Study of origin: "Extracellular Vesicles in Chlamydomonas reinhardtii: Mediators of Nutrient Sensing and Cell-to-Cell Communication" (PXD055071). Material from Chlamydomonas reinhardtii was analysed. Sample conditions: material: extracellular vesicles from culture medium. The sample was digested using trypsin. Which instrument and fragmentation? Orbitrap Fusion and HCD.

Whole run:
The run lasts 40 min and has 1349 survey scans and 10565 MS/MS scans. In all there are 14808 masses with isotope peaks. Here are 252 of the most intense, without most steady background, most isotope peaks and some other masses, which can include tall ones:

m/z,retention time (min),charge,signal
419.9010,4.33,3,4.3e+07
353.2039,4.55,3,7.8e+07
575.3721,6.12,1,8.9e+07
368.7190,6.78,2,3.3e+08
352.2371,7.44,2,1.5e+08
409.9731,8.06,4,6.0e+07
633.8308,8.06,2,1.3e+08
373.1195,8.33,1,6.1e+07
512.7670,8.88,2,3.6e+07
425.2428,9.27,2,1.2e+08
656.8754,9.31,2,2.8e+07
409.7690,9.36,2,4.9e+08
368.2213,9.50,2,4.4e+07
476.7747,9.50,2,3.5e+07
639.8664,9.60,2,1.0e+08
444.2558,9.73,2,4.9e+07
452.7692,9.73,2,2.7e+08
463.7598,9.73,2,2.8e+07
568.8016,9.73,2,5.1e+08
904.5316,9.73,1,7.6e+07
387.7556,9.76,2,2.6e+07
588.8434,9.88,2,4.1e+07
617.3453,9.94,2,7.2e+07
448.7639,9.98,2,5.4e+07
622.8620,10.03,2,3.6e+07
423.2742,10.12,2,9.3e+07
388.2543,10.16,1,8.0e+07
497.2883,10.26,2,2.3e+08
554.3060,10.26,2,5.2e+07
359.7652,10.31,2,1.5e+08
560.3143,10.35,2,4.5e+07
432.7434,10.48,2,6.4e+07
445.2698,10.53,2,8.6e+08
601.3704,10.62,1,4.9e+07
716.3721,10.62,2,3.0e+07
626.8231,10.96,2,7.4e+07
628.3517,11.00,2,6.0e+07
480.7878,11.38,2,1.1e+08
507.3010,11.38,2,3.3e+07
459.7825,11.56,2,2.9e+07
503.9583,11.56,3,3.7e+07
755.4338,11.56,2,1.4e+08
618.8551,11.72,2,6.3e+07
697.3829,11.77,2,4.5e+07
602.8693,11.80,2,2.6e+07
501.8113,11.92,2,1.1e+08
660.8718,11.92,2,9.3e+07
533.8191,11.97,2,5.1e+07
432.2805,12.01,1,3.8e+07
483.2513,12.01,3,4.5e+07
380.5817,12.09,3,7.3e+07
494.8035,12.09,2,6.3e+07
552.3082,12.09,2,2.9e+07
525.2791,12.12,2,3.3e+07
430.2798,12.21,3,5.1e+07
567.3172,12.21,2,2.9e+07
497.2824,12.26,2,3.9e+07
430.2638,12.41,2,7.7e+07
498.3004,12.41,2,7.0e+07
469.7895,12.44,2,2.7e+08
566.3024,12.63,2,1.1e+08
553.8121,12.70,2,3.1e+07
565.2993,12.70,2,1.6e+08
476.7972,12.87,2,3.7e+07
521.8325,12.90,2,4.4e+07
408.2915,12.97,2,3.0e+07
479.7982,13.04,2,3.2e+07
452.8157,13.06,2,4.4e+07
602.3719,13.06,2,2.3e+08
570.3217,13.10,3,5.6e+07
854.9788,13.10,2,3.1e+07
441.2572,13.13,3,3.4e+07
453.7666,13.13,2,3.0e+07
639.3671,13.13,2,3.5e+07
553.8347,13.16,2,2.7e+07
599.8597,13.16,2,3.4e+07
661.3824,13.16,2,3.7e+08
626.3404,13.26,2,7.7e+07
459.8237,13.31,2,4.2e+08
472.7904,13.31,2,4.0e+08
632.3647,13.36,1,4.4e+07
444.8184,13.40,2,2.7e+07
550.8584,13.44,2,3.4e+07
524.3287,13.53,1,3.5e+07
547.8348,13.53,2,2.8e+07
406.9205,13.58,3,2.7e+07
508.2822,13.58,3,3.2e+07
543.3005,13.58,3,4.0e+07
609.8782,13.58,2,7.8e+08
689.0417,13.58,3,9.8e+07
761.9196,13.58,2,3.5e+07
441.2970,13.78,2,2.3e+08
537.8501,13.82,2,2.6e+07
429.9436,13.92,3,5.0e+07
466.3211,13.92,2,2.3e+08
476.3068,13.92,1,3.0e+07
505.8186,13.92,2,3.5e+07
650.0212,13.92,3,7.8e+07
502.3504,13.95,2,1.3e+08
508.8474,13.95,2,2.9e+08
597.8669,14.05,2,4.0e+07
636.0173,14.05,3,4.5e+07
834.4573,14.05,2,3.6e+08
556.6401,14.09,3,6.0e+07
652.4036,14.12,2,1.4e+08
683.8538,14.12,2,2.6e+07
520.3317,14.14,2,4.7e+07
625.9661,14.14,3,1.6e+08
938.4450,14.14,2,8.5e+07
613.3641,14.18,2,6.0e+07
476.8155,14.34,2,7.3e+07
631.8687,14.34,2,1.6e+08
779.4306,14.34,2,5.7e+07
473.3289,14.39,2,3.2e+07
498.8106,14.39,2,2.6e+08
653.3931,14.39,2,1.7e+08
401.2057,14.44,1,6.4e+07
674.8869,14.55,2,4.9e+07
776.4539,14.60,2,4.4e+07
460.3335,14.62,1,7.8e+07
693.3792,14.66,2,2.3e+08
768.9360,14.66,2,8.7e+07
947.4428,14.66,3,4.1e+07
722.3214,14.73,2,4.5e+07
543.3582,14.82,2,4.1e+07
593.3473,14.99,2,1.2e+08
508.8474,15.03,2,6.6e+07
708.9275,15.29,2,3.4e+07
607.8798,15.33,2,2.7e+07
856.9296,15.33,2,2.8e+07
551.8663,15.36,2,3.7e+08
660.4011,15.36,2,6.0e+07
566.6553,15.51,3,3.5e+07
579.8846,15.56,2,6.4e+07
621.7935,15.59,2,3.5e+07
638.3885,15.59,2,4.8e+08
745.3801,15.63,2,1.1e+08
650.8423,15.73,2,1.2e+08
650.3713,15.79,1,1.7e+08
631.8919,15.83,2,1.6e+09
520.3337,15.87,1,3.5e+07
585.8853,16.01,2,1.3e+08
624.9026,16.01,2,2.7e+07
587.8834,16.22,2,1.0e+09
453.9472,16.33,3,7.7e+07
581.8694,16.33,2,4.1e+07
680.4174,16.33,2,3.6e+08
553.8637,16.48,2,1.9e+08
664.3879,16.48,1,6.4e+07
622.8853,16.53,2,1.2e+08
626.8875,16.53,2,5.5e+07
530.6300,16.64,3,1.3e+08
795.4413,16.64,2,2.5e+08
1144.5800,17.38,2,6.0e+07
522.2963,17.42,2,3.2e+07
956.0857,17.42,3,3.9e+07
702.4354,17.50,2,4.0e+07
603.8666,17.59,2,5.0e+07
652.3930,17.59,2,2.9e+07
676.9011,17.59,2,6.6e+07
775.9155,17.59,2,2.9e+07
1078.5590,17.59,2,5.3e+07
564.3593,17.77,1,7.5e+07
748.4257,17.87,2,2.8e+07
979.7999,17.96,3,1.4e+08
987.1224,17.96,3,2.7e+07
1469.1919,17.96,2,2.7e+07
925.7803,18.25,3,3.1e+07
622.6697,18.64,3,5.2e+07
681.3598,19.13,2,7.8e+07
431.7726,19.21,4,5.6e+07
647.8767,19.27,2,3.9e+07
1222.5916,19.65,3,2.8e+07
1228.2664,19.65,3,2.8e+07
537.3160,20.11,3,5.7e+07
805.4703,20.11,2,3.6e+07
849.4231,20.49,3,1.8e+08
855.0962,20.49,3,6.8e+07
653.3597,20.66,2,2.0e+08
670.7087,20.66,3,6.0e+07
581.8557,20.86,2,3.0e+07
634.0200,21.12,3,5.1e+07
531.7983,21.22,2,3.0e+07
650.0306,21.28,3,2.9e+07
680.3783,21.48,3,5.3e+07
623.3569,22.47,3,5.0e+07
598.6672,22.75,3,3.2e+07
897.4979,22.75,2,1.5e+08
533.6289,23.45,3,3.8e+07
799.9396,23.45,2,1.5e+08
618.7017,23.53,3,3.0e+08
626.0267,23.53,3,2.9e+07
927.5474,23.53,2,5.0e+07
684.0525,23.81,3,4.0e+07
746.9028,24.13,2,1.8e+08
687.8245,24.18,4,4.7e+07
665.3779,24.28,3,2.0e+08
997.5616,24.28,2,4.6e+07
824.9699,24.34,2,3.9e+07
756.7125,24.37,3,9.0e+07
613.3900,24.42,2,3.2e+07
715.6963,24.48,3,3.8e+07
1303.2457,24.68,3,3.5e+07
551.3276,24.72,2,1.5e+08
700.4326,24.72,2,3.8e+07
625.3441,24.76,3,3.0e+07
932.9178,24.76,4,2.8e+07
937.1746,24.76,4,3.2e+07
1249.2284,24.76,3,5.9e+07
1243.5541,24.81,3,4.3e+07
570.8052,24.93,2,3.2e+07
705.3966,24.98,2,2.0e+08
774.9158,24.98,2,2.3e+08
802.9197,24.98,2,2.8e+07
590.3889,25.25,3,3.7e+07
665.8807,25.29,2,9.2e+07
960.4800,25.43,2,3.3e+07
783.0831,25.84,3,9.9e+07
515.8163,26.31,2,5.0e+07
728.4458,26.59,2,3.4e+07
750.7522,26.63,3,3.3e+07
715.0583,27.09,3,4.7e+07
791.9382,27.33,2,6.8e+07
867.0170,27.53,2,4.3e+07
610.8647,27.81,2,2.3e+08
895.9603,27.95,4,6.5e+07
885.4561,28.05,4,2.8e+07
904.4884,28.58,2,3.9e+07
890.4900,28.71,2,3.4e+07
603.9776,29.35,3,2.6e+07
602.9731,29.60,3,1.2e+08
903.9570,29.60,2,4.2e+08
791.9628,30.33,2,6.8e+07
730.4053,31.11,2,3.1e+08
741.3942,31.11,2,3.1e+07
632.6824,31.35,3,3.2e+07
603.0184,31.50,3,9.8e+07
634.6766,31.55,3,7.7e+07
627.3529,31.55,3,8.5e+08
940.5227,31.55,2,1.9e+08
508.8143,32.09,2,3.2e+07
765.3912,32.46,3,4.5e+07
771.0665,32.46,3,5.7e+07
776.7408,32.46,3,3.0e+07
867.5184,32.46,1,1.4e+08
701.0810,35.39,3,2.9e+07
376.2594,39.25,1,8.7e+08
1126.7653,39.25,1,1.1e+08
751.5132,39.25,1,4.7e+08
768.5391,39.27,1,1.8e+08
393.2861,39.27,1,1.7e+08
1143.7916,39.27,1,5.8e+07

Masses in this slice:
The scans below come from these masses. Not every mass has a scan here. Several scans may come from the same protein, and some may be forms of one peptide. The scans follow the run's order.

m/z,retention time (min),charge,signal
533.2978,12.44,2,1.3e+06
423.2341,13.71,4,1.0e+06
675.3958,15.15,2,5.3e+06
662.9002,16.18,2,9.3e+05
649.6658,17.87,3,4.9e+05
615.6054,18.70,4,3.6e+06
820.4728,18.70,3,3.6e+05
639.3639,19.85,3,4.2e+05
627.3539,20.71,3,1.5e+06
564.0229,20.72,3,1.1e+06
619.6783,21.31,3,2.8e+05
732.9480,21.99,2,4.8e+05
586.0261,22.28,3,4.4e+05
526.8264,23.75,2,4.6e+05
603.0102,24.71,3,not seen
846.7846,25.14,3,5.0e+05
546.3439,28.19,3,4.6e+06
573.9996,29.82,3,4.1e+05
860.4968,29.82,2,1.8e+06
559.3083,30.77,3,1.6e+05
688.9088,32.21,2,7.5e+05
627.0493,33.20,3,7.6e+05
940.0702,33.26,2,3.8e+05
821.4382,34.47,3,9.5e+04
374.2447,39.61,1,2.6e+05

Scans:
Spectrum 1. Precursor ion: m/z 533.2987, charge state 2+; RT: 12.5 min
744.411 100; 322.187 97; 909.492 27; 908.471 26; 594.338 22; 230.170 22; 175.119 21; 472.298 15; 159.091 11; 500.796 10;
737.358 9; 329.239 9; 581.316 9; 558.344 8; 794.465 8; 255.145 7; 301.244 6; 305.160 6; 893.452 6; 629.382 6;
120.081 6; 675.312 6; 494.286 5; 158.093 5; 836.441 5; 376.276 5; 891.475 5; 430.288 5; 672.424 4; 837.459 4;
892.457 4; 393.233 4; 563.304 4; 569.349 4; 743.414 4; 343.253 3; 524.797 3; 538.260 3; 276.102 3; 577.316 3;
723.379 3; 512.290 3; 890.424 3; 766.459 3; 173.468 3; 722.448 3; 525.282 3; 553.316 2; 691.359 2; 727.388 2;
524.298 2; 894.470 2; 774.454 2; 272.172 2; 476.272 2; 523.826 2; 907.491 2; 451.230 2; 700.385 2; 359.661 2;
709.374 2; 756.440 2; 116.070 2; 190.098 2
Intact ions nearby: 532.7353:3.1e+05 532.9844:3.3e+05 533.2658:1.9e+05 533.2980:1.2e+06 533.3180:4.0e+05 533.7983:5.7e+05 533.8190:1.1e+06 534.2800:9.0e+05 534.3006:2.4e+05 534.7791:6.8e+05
Matched peaks: 744.411 [b5], 322.187 [y2], 230.170 [cleaved tag], 175.119 [y1], 737.358 [y6], 329.239 [b1], 558.344 [b3], 301.244 [a1], 305.160 [y2-NH3], 629.382 [b4], 120.081 [F immonium], 158.093 [y1-NH3], 891.475 [b6], 430.288 [b2], 727.388 [b5-NH3], 524.298 [p-H2O^2]
Putative peptide: (tmt)-VTQADFR 80% / anything else 20%
From: AAA+ ATPase domain-containing protein (CHLRE_07g329700v5, A8IHB3), if the peptide is right

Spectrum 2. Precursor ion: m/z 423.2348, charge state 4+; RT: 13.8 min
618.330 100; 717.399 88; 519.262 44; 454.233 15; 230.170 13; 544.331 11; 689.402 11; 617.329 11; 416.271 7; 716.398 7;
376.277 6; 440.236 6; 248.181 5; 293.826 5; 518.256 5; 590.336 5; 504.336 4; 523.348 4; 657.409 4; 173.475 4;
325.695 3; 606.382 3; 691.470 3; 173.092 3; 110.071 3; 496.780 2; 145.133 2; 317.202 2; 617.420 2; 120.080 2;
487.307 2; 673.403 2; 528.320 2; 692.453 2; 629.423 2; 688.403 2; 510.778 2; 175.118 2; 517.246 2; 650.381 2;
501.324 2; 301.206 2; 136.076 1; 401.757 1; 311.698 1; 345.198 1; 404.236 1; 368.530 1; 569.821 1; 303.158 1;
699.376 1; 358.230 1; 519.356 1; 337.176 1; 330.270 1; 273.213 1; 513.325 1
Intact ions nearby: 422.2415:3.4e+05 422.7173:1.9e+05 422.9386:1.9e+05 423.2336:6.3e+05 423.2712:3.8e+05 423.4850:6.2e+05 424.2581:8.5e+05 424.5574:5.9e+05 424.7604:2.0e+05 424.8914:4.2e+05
Matched peaks: 454.233 [b6^2], 230.170 [cleaved tag], 523.348 [y2], 606.382 [y3-CH4SO], 110.071 [H immonium], 317.202 [a1], 120.080 [F immonium], 510.778 [b7^2], 517.246 [b3], 345.198 [b1], 303.158 [b6^3], 337.176 [b4^2]
Putative peptide: (tmt)-DGDRPHLM(ox)K(tmt)F 90%
From: Uncharacterized protein (CHLRE_01g011000v5, A8HP90)

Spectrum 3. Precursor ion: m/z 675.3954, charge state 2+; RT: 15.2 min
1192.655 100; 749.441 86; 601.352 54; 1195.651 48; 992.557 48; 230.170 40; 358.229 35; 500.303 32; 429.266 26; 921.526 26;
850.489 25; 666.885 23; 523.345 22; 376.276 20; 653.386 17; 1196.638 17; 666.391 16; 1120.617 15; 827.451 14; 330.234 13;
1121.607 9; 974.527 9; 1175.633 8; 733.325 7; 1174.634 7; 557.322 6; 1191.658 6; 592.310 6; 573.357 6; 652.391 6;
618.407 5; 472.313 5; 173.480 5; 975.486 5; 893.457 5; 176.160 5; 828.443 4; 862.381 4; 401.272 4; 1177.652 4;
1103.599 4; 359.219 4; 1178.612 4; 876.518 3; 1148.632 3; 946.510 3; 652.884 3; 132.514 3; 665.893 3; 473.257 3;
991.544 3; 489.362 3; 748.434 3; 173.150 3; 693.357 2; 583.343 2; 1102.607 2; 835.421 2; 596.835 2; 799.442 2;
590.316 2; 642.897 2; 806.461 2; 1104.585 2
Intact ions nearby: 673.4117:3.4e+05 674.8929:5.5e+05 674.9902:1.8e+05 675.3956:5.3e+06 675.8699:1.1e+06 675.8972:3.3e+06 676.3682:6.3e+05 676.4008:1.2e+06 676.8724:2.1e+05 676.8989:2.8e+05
Matched peaks: 749.441 [y4], 601.352 [b4], 992.557 [y7], 230.170 [cleaved tag], 358.229 [b1], 500.303 [b3], 429.266 [b2], 921.526 [y6], 850.489 [y5], 666.885 [p-NH3^2], 523.345 [y2], 376.276 [y1], 666.391 [p-H2O^2], 827.451 [b6], 330.234 [a1], 573.357 [a4], 652.391 [y3], 472.313 [a3], 401.272 [a2], 583.343 [b4-H2O]
Putative peptide: (tmt)-QAATPEFK(tmt) 99%
From: Serine hydroxymethyltransferase (shmt, Q8W4V3)

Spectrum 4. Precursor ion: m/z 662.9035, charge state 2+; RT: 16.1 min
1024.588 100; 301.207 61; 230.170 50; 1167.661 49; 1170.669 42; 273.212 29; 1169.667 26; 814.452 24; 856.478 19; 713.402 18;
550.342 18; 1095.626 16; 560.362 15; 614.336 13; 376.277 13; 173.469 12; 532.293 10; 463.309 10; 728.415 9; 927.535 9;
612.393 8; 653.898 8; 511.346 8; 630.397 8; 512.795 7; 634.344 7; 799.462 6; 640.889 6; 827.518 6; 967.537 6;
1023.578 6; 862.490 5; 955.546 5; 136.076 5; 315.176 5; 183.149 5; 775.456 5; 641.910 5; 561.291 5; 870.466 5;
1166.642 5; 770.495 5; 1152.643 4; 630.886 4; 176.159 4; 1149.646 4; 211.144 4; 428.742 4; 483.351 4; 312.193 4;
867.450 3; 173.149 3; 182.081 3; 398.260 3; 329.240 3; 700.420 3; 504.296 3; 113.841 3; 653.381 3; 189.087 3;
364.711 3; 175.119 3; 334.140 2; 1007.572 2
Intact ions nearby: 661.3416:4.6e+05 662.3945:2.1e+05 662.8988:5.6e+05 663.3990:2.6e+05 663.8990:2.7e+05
Matched peaks: 1024.588 [y7], 301.207 [b1], 230.170 [cleaved tag], 273.212 [a1], 814.452 [y5], 713.402 [y4], 550.342 [y3], 376.277 [y1], 463.309 [y2], 927.535 [y6], 612.393 [b4], 653.898 [p-H2O^2], 511.346 [b3], 512.795 [y7^2], 862.490 [b6], 136.076 [Y immonium], 183.149 [int(PL-CO)], 775.456 [b5], 211.144 [int(PL)], 483.351 [a3], 312.193 [int(PLT)], 398.260 [b2], 1007.572 [y7-NH3]
Putative peptide: (tmt)-APLTYSSK(tmt) 90%
From: EGF-like domain-containing protein (CHLRE_08g379800v5, A0A2K3DHY6)

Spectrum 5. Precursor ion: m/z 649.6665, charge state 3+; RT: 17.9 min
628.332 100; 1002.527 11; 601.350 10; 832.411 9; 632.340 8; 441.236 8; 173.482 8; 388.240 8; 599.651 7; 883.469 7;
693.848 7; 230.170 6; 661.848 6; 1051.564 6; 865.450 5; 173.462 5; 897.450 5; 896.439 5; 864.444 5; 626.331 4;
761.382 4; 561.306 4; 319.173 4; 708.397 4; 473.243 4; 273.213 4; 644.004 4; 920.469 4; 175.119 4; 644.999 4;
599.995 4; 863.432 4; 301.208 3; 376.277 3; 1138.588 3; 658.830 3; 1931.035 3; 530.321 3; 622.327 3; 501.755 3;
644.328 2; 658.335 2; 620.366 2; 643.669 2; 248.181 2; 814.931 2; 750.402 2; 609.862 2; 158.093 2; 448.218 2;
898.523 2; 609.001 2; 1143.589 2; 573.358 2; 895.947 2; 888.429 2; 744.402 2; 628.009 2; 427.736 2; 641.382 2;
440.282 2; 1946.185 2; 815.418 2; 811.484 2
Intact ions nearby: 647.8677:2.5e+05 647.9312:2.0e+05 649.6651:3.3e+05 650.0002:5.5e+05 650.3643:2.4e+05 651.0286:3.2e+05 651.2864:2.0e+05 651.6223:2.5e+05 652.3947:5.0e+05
Matched peaks: 628.332 [p-CH4SO^3], 1002.527 [y10], 832.411 [y8], 632.340 [y6], 693.848 [b11^2], 230.170 [cleaved tag], 761.382 [y7], 561.306 [y5], 319.173 [y3], 473.243 [b6^2], 273.213 [a1], 644.004 [p-NH3^3], 175.119 [y1], 301.208 [b1], 501.755 [b7^2], 658.335 [b10^2], 643.669 [p-H2O^3], 814.931 [b13^2], 750.402 [b12^2], 158.093 [y1-NH3], 448.218 [y4], 440.282 [b2-NH3]
Putative peptide: (tmt)-ARPM(ox)EDGLAEAIESGR 95%
From: Elongation factor Tu, chloroplastic (CHLRE_12g516200v5, A8JHX9)

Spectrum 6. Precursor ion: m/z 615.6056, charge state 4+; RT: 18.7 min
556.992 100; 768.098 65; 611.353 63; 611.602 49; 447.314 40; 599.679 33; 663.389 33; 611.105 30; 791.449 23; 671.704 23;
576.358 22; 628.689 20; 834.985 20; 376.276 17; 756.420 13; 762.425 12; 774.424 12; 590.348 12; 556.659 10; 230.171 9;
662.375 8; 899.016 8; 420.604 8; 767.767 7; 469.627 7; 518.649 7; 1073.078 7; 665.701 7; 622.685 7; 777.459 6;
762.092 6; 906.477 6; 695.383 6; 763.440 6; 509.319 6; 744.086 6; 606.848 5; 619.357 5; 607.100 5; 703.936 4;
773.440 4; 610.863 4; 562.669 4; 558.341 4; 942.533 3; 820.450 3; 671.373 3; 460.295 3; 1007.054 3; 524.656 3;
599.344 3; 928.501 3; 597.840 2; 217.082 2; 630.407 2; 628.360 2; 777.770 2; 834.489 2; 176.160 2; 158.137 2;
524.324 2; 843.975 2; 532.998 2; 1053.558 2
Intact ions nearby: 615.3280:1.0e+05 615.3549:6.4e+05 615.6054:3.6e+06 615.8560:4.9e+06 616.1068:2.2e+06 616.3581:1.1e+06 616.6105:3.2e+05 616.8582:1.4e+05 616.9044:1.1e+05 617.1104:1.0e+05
Matched peaks: 556.992 [b8^3], 611.353 [p-NH3^4], 611.602 [p-NH3^4+i], 447.314 [y2], 599.679 [b9^3], 663.389 [y4], 611.105 [p-H2O^4], 791.449 [y5], 671.704 [b11^3], 576.358 [y3], 628.689 [b10^3], 834.985 [b8^2], 376.276 [y1], 774.424 [y5-NH3], 230.171 [cleaved tag], 899.016 [b9^2], 420.604 [b5^3], 469.627 [b6^3], 518.649 [b7^3], 906.477 [y6], 695.383 [b12^3], 703.936 [b6^2], 773.440 [y5-H2O], 558.341 [y3-H2O], 942.533 [b10^2], 1007.054 [b11^2], 217.082 [int(SE)], 630.407 [b5^2]
Putative peptide: (tmt)-K(tmt)GEK(tmt)EFFDQSEAK(tmt) 99%
From: Uncharacterized protein (CHLRE_01g011000v5, A8HP90)

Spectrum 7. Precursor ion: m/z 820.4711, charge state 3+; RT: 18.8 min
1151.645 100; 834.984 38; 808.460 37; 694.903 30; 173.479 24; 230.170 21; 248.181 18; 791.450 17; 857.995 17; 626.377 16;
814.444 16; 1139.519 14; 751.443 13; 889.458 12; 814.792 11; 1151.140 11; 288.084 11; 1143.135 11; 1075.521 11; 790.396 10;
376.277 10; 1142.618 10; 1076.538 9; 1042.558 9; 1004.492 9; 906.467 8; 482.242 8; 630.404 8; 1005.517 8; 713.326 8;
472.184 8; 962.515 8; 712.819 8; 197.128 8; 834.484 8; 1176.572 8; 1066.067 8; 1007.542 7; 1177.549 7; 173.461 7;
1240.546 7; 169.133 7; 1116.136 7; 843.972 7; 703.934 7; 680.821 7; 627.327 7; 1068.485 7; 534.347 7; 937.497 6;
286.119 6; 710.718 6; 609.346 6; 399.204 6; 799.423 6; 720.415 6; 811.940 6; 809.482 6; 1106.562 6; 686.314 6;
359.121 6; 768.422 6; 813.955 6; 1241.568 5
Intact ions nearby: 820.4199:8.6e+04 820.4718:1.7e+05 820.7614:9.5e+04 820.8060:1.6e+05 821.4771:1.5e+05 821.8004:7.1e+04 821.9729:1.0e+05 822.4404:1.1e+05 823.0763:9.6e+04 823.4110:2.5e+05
Same neutral mass as scan 6, at another charge and at about the same time. Shared peaks include scan 6's b5^2, b6^2, b8^2, y1, y5 and y6.
Matched peaks: 834.984 [b8^2], 230.170 [cleaved tag], 791.450 [y5], 889.458 [y6-NH3], 814.792 [p-NH3^3], 376.277 [y1], 1042.558 [b12^2], 906.467 [y6], 630.404 [b5^2], 843.972 [y10^2], 703.934 [b6^2]
Putative peptide: (tmt)-K(tmt)GEK(tmt)EFFDQSEAK(tmt) 98%
From: Uncharacterized protein (CHLRE_01g011000v5, A8HP90)

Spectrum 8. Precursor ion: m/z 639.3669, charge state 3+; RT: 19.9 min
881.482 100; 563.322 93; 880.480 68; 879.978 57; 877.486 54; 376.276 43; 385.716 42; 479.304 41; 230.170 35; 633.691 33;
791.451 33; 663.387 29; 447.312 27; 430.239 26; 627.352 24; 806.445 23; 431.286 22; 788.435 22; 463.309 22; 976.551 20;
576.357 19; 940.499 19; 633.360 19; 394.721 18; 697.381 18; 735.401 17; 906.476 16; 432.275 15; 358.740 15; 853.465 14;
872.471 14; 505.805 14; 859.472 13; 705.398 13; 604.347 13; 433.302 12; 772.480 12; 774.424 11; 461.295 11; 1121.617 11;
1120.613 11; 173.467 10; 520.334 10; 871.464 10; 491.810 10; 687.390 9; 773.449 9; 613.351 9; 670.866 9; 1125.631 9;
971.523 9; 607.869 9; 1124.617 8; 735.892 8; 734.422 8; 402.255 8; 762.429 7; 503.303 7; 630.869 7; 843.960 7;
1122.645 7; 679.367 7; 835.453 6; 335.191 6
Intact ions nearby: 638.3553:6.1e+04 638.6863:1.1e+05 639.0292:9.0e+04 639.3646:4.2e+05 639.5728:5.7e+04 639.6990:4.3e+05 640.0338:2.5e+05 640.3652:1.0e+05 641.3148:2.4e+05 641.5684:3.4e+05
Compared with scan 7, the neutral mass is about 543.31 Da lighter. Recurring here: scan 7's y1, y5 and y6. Shifted by that mass, divided by the ion's charge: that scan's b5^2 to 358.740 (b2^2 here), b6^2 to 432.275 (b3^2 here), b8^2 to 563.322 (b5^2 here).
Matched peaks: 563.322 [b5^2], 376.276 [y1], 230.170 [cleaved tag], 633.691 [p-NH3^3], 791.451 [y5], 663.387 [y4], 447.312 [y2], 627.352 [b6^2], 576.357 [y3], 633.360 [p-H2O^3], 906.476 [y6], 432.275 [b3^2], 358.740 [b2^2], 505.805 [b4^2], 774.424 [y5-NH3], 773.449 [y5-H2O], 670.866 [b7^2], 1125.631 [b5]
Putative peptide: (tmt)-K(tmt)EFFDQSEAK(tmt) 90%
From: Uncharacterized protein (CHLRE_01g011000v5, A8HP90)

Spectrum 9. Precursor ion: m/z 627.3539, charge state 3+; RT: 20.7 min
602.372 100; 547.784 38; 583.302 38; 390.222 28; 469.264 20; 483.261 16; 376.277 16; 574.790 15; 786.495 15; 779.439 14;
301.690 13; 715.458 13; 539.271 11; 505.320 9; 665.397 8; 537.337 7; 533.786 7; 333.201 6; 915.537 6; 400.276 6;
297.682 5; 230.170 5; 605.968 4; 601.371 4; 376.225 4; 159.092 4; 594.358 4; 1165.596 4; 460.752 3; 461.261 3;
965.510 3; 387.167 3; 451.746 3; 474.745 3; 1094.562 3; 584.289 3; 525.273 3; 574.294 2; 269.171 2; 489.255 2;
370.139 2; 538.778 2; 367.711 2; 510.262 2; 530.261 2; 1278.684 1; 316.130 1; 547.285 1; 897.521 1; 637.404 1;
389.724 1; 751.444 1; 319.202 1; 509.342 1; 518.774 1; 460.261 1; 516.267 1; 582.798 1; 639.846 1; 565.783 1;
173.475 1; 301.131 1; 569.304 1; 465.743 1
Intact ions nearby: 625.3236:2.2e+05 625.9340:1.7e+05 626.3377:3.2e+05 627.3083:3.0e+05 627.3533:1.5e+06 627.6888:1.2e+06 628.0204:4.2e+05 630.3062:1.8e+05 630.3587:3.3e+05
Matched peaks: 602.372 [y3], 547.784 [b8^2], 583.302 [b9^2], 390.222 [b6^2], 483.261 [b7^2], 376.277 [y1], 574.790 [b9-NH3^2], 786.495 [y5], 779.439 [b6], 301.690 [y3^2], 715.458 [y4], 539.271 [b8-NH3^2], 505.320 [y2], 665.397 [b5], 537.337 [b3], 333.201 [b5^2], 915.537 [y6], 400.276 [b2], 297.682 [b4^2], 230.170 [cleaved tag], 159.092 [W immonium], 594.358 [b4], 1165.596 [b9], 965.510 [b7], 387.167 [int(WEA)], 474.745 [b7-NH3^2], 1094.562 [b8], 574.294 [b9-H2O^2], 269.171 [b3^2], 538.778 [b8-H2O^2], 1278.684 [b10], 316.130 [int(WE)], 897.521 [y6-H2O], 637.404 [a5], 751.444 [a6], 509.342 [a3], 639.846 [b10^2], 301.131 [int(NW)]
Putative peptide: (tmt)-AVHGANWEALPEK(tmt) 99%
From: Alpha-1,4 glucan phosphorylase (PHOA, Q2VA40)

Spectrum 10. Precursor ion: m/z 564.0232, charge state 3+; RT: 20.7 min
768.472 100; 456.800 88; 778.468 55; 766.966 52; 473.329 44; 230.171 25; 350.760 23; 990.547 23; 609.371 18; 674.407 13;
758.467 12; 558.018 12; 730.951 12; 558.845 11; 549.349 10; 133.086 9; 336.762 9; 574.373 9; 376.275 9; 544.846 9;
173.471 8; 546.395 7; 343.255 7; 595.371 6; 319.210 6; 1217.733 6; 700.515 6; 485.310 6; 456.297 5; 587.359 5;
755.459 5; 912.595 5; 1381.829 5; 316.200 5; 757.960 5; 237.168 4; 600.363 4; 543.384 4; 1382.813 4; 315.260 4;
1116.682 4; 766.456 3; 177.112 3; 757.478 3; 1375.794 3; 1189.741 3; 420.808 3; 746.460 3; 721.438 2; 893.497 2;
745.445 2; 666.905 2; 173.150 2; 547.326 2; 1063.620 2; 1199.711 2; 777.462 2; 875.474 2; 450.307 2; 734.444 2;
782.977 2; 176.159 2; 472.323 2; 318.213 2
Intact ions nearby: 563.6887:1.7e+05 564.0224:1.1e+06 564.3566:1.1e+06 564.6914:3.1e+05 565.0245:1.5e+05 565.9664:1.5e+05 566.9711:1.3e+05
Matched peaks: 456.800 [b4^2], 778.468 [y5], 473.329 [y2], 230.171 [cleaved tag], 350.760 [b2^2], 990.547 [y7], 609.371 [b7^2], 674.407 [y8^2], 558.018 [p-H2O^3], 558.845 [b6^2], 574.373 [y3], 376.275 [y1], 343.255 [b1], 1217.733 [b7], 700.515 [b2], 485.310 [b5^2], 912.595 [b4], 237.168 [y2^2], 600.363 [b7-H2O^2], 315.260 [a1], 1116.682 [b6], 1189.741 [a7], 721.438 [y4], 893.497 [y6], 1199.711 [b7-H2O]
Putative peptide: (tmt)-LK(tmt)PDGFTPK(tmt) 99%
From: DUF1499 domain-containing protein (CHLRE_11g468750v5, A8JC47)

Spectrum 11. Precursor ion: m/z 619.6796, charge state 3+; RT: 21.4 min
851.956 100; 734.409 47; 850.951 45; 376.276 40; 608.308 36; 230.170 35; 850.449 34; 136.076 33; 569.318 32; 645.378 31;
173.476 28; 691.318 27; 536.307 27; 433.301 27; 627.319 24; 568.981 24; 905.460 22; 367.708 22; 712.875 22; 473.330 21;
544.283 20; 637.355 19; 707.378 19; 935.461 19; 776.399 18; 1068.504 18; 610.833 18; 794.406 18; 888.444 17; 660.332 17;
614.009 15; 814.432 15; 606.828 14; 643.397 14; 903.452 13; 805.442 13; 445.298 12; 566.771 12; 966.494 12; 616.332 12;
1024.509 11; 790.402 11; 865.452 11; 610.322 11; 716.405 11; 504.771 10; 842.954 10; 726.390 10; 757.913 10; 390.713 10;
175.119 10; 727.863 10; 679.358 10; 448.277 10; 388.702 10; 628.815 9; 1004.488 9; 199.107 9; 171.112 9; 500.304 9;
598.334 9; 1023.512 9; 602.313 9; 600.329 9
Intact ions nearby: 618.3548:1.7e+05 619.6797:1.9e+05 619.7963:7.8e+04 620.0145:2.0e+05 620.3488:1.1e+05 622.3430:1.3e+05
Matched peaks: 376.276 [y1], 230.170 [cleaved tag], 645.378 [y4], 433.301 [y2], 712.875 [b10^2], 660.332 [b4], 614.009 [p-NH3^3], 606.828 [b8^2], 679.358 [y9^2], 500.304 [b3]
Putative peptide: (tmt)-NGVC(cam)PWLRPDGK(tmt) 90%
From: S-adenosylmethionine synthase (METM, A8HYU5)

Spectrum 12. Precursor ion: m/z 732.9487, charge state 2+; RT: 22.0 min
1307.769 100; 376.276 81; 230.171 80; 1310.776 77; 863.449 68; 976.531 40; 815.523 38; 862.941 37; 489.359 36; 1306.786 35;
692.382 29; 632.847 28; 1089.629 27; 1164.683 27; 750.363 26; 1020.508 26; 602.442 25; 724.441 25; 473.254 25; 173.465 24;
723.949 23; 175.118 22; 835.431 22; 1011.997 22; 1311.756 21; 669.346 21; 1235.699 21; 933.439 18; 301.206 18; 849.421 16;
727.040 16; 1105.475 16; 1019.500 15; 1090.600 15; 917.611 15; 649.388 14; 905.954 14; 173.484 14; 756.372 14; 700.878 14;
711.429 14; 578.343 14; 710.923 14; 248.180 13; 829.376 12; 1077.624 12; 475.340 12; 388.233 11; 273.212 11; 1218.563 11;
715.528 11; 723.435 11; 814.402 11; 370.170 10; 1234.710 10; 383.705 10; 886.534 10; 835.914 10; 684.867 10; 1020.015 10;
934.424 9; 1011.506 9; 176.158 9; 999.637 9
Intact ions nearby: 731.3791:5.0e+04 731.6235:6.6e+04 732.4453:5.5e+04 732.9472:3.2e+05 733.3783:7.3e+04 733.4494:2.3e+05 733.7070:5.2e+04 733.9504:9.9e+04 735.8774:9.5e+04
Matched peaks: 376.276 [y1], 230.171 [cleaved tag], 863.449 [b6], 976.531 [b7], 489.359 [y2], 1089.629 [b8], 1164.683 [y8], 750.363 [b5], 602.442 [y3], 724.441 [p-NH3^2], 723.949 [p-H2O^2], 301.206 [b1], 917.611 [y6], 388.233 [b2], 273.212 [a1], 715.528 [y4]
Putative peptide: (tmt)-ASC(cam)TTIIIK(tmt) 99%
From: UspA domain-containing protein (CHLRE_03g211521v5, A0A2K3DZW6)

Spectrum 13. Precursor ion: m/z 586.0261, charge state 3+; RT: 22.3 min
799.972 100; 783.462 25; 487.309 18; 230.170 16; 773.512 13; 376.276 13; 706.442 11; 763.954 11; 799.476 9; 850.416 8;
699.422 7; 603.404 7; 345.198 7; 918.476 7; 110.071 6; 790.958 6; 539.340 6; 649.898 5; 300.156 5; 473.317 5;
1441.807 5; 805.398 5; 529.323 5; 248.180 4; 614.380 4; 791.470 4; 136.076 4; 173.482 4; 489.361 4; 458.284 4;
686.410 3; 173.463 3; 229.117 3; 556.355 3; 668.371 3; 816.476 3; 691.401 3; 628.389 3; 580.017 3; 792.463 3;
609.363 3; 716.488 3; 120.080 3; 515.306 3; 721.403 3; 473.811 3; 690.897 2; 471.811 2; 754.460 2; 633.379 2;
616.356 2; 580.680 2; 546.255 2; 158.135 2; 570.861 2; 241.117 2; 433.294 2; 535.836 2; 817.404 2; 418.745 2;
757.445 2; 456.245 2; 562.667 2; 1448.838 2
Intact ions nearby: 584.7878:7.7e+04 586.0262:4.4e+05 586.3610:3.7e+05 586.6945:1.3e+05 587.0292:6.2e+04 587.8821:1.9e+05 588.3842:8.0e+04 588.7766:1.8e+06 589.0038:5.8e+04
Matched peaks: 783.462 [y4], 487.309 [b5^2], 230.170 [cleaved tag], 376.276 [y1], 706.442 [y8^2], 345.198 [b1], 539.340 [y2], 649.898 [y7^2], 529.323 [b3], 614.380 [y6^2], 136.076 [Y immonium], 458.284 [b2], 686.410 [y3], 691.401 [b8^2+i], 580.017 [p-H2O^3], 120.080 [F immonium], 690.897 [b8^2], 616.356 [b4], 570.861 [y5^2], 535.836 [b6^2]
Putative peptide: (tmt)-DLASK(tmt)PFYK(tmt) 99%
From: Nucleoside diphosphate kinase (CHLRE_07g325734v5, A0A2K3DJF1)

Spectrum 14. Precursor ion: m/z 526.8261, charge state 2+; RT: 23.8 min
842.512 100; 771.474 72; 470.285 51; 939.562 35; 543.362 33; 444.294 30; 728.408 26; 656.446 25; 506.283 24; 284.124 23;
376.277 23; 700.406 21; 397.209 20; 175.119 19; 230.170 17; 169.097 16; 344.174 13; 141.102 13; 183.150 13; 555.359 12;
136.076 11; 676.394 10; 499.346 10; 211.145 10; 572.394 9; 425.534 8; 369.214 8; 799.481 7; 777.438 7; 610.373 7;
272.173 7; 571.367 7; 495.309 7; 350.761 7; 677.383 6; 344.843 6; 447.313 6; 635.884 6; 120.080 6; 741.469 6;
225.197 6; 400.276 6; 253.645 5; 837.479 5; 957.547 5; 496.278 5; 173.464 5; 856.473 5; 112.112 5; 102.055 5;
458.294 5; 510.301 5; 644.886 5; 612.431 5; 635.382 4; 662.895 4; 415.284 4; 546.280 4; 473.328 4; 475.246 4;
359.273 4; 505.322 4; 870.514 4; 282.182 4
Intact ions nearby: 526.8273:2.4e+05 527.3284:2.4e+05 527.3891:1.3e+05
Matched peaks: 842.512 [y8], 771.474 [y7], 470.285 [y9^2], 939.562 [y9], 543.362 [y5], 444.294 [y4], 656.446 [y6], 284.124 [int(PAD)], 397.209 [b4], 175.119 [y1], 169.097 [int(PA)], 141.102 [int(PA-CO)], 183.150 [a2], 211.145 [b2], 369.214 [a4], 496.278 [int(PADLV)], 282.182 [b3]
Putative peptide: LPADLVAVVR 99%
From: Uncharacterized protein (CHLRE_08g362550v5, A8J4D6)

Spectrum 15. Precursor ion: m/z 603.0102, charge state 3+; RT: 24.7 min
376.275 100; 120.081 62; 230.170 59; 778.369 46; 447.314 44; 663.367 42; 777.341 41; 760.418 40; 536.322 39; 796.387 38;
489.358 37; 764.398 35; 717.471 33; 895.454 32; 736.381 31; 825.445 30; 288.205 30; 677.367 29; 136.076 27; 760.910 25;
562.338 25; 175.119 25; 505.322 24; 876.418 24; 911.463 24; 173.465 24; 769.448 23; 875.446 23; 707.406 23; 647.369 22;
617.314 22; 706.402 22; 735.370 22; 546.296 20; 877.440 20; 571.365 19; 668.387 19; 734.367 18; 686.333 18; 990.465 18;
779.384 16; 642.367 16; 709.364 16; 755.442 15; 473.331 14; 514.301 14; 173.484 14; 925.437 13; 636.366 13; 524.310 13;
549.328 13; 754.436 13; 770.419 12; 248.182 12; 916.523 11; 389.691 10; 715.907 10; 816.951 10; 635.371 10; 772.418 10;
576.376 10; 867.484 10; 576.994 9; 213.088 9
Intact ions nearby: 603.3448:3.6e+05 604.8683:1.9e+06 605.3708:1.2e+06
Matched peaks: 120.081 [F immonium], 230.170 [cleaved tag], 760.418 [b9^2], 536.322 [y7^2], 736.381 [b4], 288.205 [y2], 175.119 [y1], 647.369 [b7^2], 642.367 [y9^2], 514.301 [y4], 524.310 [b2], 715.907 [y10^2], 816.951 [b10^2], 867.484 [int(PDAK(tmt)EP)]
Putative peptide: (tmt)-FFPDAK(tmt)EPELR 55% / anything else 45%
From: ABC transporter domain-containing protein (CHLRE_11g478128v5, A0A2K3D8H9), if the peptide is right

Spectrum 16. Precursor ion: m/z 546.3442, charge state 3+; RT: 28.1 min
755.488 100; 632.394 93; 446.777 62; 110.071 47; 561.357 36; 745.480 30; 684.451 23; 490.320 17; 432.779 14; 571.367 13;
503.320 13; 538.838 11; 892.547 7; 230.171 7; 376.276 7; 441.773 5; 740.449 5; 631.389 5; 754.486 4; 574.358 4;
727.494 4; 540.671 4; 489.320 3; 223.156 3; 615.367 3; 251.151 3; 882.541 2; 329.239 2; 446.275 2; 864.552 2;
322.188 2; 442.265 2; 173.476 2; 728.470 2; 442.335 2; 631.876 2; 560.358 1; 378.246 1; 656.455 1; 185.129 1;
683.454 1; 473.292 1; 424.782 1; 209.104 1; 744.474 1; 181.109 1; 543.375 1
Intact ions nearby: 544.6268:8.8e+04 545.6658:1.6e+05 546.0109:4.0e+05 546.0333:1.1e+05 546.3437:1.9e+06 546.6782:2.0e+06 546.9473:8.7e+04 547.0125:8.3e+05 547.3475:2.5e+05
Matched peaks: 755.488 [b5], 632.394 [y4], 446.777 [b6^2], 110.071 [H immonium], 561.357 [y3], 745.480 [y5], 684.451 [b4], 490.320 [y2], 571.367 [b3], 503.320 [b7^2], 538.838 [b8^2], 892.547 [b6], 230.171 [cleaved tag], 376.276 [y1], 441.773 [y6^2], 574.358 [b9^2], 727.494 [a5], 540.671 [p-NH3^3], 223.156 [int(HI-CO)], 615.367 [y4-NH3], 251.151 [int(HI)], 882.541 [y6], 329.239 [b1], 864.552 [a6], 322.188 [int(LAH)], 656.455 [a4], 185.129 [int(LA)], 473.292 [y2-NH3], 209.104 [int(AH)], 181.109 [int(AH-CO)], 543.375 [a3]
Putative peptide: (tmt)-VLELAHIAANK(tmt) 99%
From: Serine hydroxymethyltransferase (shmt, Q8W4V3)

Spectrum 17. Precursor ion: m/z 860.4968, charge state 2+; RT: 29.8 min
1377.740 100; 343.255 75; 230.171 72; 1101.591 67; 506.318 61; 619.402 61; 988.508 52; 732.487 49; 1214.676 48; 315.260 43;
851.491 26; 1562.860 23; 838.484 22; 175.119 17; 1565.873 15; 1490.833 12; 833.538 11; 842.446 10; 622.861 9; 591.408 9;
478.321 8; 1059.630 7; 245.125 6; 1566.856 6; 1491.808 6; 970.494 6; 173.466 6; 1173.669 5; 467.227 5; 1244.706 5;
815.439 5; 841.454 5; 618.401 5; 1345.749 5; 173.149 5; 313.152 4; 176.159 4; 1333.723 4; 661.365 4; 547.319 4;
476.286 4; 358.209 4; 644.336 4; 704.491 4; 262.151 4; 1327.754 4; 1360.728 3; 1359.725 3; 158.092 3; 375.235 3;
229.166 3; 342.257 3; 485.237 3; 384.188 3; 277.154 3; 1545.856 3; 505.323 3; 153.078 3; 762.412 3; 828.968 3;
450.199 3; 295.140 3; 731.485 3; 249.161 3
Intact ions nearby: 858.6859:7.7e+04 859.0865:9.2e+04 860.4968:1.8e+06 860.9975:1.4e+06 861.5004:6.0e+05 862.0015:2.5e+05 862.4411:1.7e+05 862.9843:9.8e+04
Matched peaks: 1377.740 [y12], 343.255 [b1], 230.171 [cleaved tag], 1101.591 [y10], 506.318 [b2], 619.402 [b3], 988.508 [y9], 732.487 [b4], 1214.676 [y11], 315.260 [a1], 851.491 [p-H2O^2], 175.119 [y1], 842.446 [y8-NH3], 591.408 [a3], 478.321 [a2], 1059.630 [b7], 245.125 [y2-NH3], 970.494 [y9-H2O], 1173.669 [b8], 1244.706 [b9], 841.454 [y8-H2O], 1345.749 [b10], 313.152 [int(PTN)], 661.365 [y6], 547.319 [y5], 476.286 [y4], 358.209 [y3-NH3], 644.336 [y6-NH3], 704.491 [a4], 262.151 [y2], 1327.754 [b10-H2O], 1360.728 [y12-H2O+i], 1359.725 [y12-H2O], 158.092 [y1-NH3], 375.235 [y3], 485.237 [int(PTNAT)], 384.188 [int(PTNA)], 277.154 [int(YL)], 762.412 [y7], 295.140 [int(PTN-H2O)], 249.161 [int(YL-CO)]
Putative peptide: (tmt)-IYLLEPTNATLSR 99%
From: Clathrin adaptor alpha/beta/gamma-adaptin appendage Ig-like subdomain domain-containing protein (CHLRE_12g488850v5, A0A2K3D282)

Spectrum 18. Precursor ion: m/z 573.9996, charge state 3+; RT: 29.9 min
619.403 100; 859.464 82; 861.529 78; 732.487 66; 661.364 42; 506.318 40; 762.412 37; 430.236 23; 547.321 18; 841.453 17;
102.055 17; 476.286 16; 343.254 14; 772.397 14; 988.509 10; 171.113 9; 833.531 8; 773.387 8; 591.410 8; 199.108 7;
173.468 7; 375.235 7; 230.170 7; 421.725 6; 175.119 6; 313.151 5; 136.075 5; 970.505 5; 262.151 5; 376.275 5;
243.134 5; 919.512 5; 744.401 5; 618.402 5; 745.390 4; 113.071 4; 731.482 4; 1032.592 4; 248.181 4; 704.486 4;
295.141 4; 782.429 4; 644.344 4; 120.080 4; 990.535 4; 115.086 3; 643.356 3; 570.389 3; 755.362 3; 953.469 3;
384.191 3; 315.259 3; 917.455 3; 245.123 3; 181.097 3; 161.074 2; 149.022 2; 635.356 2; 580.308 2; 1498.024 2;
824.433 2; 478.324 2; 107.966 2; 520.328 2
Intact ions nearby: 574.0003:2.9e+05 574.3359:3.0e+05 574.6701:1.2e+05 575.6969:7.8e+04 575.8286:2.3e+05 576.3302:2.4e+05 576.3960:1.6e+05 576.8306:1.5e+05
The same neutral mass as scan 17, at another charge and at about the same time. Recurring here: that scan's y1, y2, y3, y4, y5, y6, y7 and y9.
Matched peaks: 619.403 [b3], 859.464 [y8], 861.529 [b5], 732.487 [b4], 661.364 [y6], 506.318 [b2], 762.412 [y7], 430.236 [y8^2], 547.321 [y5], 841.453 [y8-H2O], 102.055 [E immonium], 476.286 [y4], 343.254 [b1], 988.509 [y9], 171.113 [int(PT-CO)], 833.531 [a5], 591.410 [a3], 199.108 [int(PT)], 375.235 [y3], 230.170 [cleaved tag], 421.725 [y8-NH3^2], 175.119 [y1], 313.151 [int(PTN)], 136.075 [Y immonium], 970.505 [y9-H2O], 262.151 [y2], 243.134 [int(LE)], 744.401 [y7-H2O], 745.390 [y7-NH3], 295.141 [int(PTN-H2O)], 644.344 [y6-NH3], 643.356 [y6-H2O], 384.191 [int(PTNA)], 315.259 [a1], 245.123 [y2-NH3], 181.097 [int(PT-H2O)], 478.324 [a2]
Putative peptide: (tmt)-IYLLEPTNATLSR 99%
From: Clathrin adaptor alpha/beta/gamma-adaptin appendage Ig-like subdomain domain-containing protein (CHLRE_12g488850v5, A0A2K3D282)

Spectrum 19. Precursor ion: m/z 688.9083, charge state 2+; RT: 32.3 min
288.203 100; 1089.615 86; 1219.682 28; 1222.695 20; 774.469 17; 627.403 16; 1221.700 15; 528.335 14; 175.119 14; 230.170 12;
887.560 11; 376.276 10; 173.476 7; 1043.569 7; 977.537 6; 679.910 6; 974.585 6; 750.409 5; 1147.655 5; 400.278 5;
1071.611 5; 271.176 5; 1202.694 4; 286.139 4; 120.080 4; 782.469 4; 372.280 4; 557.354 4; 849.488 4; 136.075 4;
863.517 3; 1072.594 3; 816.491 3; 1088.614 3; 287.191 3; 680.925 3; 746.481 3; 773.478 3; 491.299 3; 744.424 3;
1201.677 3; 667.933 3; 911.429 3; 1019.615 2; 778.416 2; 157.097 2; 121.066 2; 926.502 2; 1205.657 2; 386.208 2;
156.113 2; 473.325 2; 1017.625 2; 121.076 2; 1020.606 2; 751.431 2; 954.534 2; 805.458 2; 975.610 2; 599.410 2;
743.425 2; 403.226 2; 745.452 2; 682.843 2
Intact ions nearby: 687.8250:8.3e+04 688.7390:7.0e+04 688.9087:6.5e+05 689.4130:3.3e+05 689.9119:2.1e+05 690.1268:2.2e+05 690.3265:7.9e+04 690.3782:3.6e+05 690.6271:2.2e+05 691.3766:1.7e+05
Matched peaks: 288.203 [y2], 1089.615 [b8], 774.469 [b5], 627.403 [b4], 528.335 [b3], 175.119 [y1], 230.170 [cleaved tag], 887.560 [b6], 977.537 [y8], 679.910 [p-H2O^2], 974.585 [b7], 750.409 [y6], 400.278 [b2], 1071.611 [b8-H2O], 271.176 [y2-NH3], 1202.694 [b9], 120.080 [F immonium], 372.280 [a2], 849.488 [y7], 1072.594 [b8-NH3], 287.191 [b1], 746.481 [a5], 386.208 [y3-NH3], 599.410 [a4], 403.226 [y3]
Putative peptide: (tmt)-GLQVFISDIR 99%
From: Clathrin adaptor alpha/beta/gamma-adaptin appendage Ig-like subdomain domain-containing protein (CHLRE_12g488850v5, A0A2K3D282)

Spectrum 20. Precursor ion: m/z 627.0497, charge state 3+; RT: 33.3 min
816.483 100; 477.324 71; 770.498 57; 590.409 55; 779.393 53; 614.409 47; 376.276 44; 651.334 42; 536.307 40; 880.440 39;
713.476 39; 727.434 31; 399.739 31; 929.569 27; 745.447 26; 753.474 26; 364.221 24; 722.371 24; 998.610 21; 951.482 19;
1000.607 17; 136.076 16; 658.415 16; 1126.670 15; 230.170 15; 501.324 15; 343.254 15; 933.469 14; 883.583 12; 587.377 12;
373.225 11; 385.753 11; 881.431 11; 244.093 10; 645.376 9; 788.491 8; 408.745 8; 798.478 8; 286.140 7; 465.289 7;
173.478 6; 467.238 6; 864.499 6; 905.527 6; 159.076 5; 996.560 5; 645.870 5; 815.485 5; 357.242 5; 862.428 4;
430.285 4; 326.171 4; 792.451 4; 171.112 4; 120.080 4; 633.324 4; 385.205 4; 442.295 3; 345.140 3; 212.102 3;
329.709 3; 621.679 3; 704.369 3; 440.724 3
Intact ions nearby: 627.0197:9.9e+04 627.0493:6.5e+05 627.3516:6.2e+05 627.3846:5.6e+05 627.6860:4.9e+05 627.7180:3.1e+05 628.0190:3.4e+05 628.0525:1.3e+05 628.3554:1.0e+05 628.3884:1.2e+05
Matched peaks: 477.324 [y2], 770.498 [b6], 590.409 [y3], 614.409 [b4], 376.276 [y1], 713.476 [b5], 753.474 [y4], 998.610 [b8], 136.076 [Y immonium], 1126.670 [b9], 230.170 [cleaved tag], 501.324 [b3], 883.583 [b7], 286.140 [int(GLD)], 864.499 [y5-NH3], 996.560 [y6], 430.285 [b2]
Putative peptide: (tmt)-TVALVGLDQYITK(tmt) 99%
From: Elongation factor Tu, chloroplastic (CHLRE_12g516200v5, A8JHX9)

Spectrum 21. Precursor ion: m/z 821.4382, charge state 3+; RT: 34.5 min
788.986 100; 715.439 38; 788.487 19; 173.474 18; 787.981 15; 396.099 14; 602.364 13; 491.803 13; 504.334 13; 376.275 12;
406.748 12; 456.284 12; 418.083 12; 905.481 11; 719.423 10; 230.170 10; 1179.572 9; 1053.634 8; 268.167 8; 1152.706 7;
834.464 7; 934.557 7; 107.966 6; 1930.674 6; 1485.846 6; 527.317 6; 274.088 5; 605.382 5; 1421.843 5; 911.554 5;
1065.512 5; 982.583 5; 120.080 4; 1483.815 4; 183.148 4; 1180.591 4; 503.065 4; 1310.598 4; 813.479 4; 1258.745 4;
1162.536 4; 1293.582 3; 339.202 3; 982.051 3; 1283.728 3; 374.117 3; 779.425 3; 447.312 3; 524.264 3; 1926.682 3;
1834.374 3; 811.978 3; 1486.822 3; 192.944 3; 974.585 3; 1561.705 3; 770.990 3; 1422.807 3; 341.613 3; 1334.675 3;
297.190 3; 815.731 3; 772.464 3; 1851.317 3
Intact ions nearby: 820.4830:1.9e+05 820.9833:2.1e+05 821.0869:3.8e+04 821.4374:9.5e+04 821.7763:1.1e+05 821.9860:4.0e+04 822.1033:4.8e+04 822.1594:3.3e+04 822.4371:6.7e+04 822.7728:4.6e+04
Matched peaks: 715.439 [b5], 602.364 [b4], 504.334 [y3], 376.275 [y1], 905.481 [y7], 719.423 [y5], 230.170 [cleaved tag], 1179.572 [y9], 1053.634 [b9], 268.167 [int(GLP)], 1152.706 [b10], 834.464 [y6], 527.317 [b3-H2O], 605.382 [y4], 911.554 [b7], 1065.512 [y8], 982.583 [b8], 1310.598 [y10], 1162.536 [y9-NH3], 1293.582 [y10-NH3], 339.202 [int(PVAA)], 1283.728 [b11], 447.312 [y2], 524.264 [y8-H2O^2]
Putative peptide: (tmt)-MALGLPVAAVMNC(cam)ADNTGAK(tmt) 99%
From: Uncharacterized protein (CHLRE_04g211800v5, A8J9W0)

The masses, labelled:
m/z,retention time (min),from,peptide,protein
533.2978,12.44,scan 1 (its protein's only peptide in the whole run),(tmt)-VTQADFR (uncertain),"AAA+ ATPase domain-containing protein (A8IHB3), if the peptide is right (rests on one peptide)"
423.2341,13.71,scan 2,(tmt)-DGDRPHLM(ox)K(tmt)F,Uncharacterized protein (A8HP90)
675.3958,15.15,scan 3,(tmt)-QAATPEFK(tmt),shmt
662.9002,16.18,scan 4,(tmt)-APLTYSSK(tmt),EGF-like domain-containing protein (A0A2K3DHY6)
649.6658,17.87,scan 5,(tmt)-ARPM(ox)EDGLAEAIESGR,"Elongation factor Tu, chloroplastic (A8JHX9)"
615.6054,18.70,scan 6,(tmt)-K(tmt)GEK(tmt)EFFDQSEAK(tmt),Uncharacterized protein (A8HP90)
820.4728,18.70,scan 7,(tmt)-K(tmt)GEK(tmt)EFFDQSEAK(tmt),Uncharacterized protein (A8HP90)
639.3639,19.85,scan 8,(tmt)-K(tmt)EFFDQSEAK(tmt),Uncharacterized protein (A8HP90)
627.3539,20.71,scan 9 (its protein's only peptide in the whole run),(tmt)-AVHGANWEALPEK(tmt),PHOA (rests on one peptide)
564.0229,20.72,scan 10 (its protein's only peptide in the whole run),(tmt)-LK(tmt)PDGFTPK(tmt),DUF1499 domain-containing protein (A8JC47) (rests on one peptide)
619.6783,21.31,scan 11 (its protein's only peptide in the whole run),(tmt)-NGVC(cam)PWLRPDGK(tmt),METM (rests on one peptide)
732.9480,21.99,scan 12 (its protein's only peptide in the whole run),(tmt)-ASC(cam)TTIIIK(tmt),UspA domain-containing protein (A0A2K3DZW6) (rests on one peptide)
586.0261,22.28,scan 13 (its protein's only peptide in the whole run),(tmt)-DLASK(tmt)PFYK(tmt),Nucleoside diphosphate kinase (A0A2K3DJF1) (rests on one peptide)
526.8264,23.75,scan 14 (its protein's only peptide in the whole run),LPADLVAVVR,Uncharacterized protein (A8J4D6) (rests on one peptide)
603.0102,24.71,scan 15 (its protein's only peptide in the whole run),(tmt)-FFPDAK(tmt)EPELR (uncertain),"ABC transporter domain-containing protein (A0A2K3D8H9), if the peptide is right (rests on one peptide)"
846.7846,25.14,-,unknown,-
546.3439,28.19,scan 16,(tmt)-VLELAHIAANK(tmt),shmt
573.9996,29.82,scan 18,(tmt)-IYLLEPTNATLSR,Clathrin adaptor alpha/beta/gamma-adaptin appendage Ig-like subdomain domain-containing protein (A0A2K3D282)
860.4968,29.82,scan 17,(tmt)-IYLLEPTNATLSR,Clathrin adaptor alpha/beta/gamma-adaptin appendage Ig-like subdomain domain-containing protein (A0A2K3D282)
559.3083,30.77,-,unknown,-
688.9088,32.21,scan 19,(tmt)-GLQVFISDIR,Clathrin adaptor alpha/beta/gamma-adaptin appendage Ig-like subdomain domain-containing protein (A0A2K3D282)
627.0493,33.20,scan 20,(tmt)-TVALVGLDQYITK(tmt),"Elongation factor Tu, chloroplastic (A8JHX9)"
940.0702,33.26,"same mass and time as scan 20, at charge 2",(tmt)-TVALVGLDQYITK(tmt),"Elongation factor Tu, chloroplastic (A8JHX9)"
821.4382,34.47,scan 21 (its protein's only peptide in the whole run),(tmt)-MALGLPVAAVMNC(cam)ADNTGAK(tmt),Uncharacterized protein (A8J9W0) (rests on one peptide)
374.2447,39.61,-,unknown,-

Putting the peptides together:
- Scans 2, 6, 7 and 8: 3 peptides of Uncharacterized protein (CHLRE_01g011000v5, A8HP90). These scans cover residues 163-175 and 214-223 of its 223 residues.
- Scans 3 and 16: 2 peptides of Serine hydroxymethyltransferase (shmt, Q8W4V3). These scans cover residues 353-360 and 411-421 of its 520 residues.
- Scans 5 and 20: 2 peptides of Elongation factor Tu, chloroplastic (CHLRE_12g516200v5, A8JHX9). These scans cover residues 453-465 and 593-608 of its 845 residues.
- Scans 17, 18 and 19: 2 peptides of Clathrin adaptor alpha/beta/gamma-adaptin appendage Ig-like subdomain domain-containing protein (CHLRE_12g488850v5, A0A2K3D282). These scans cover residues 9-18 and 564-576 of its 1162 residues.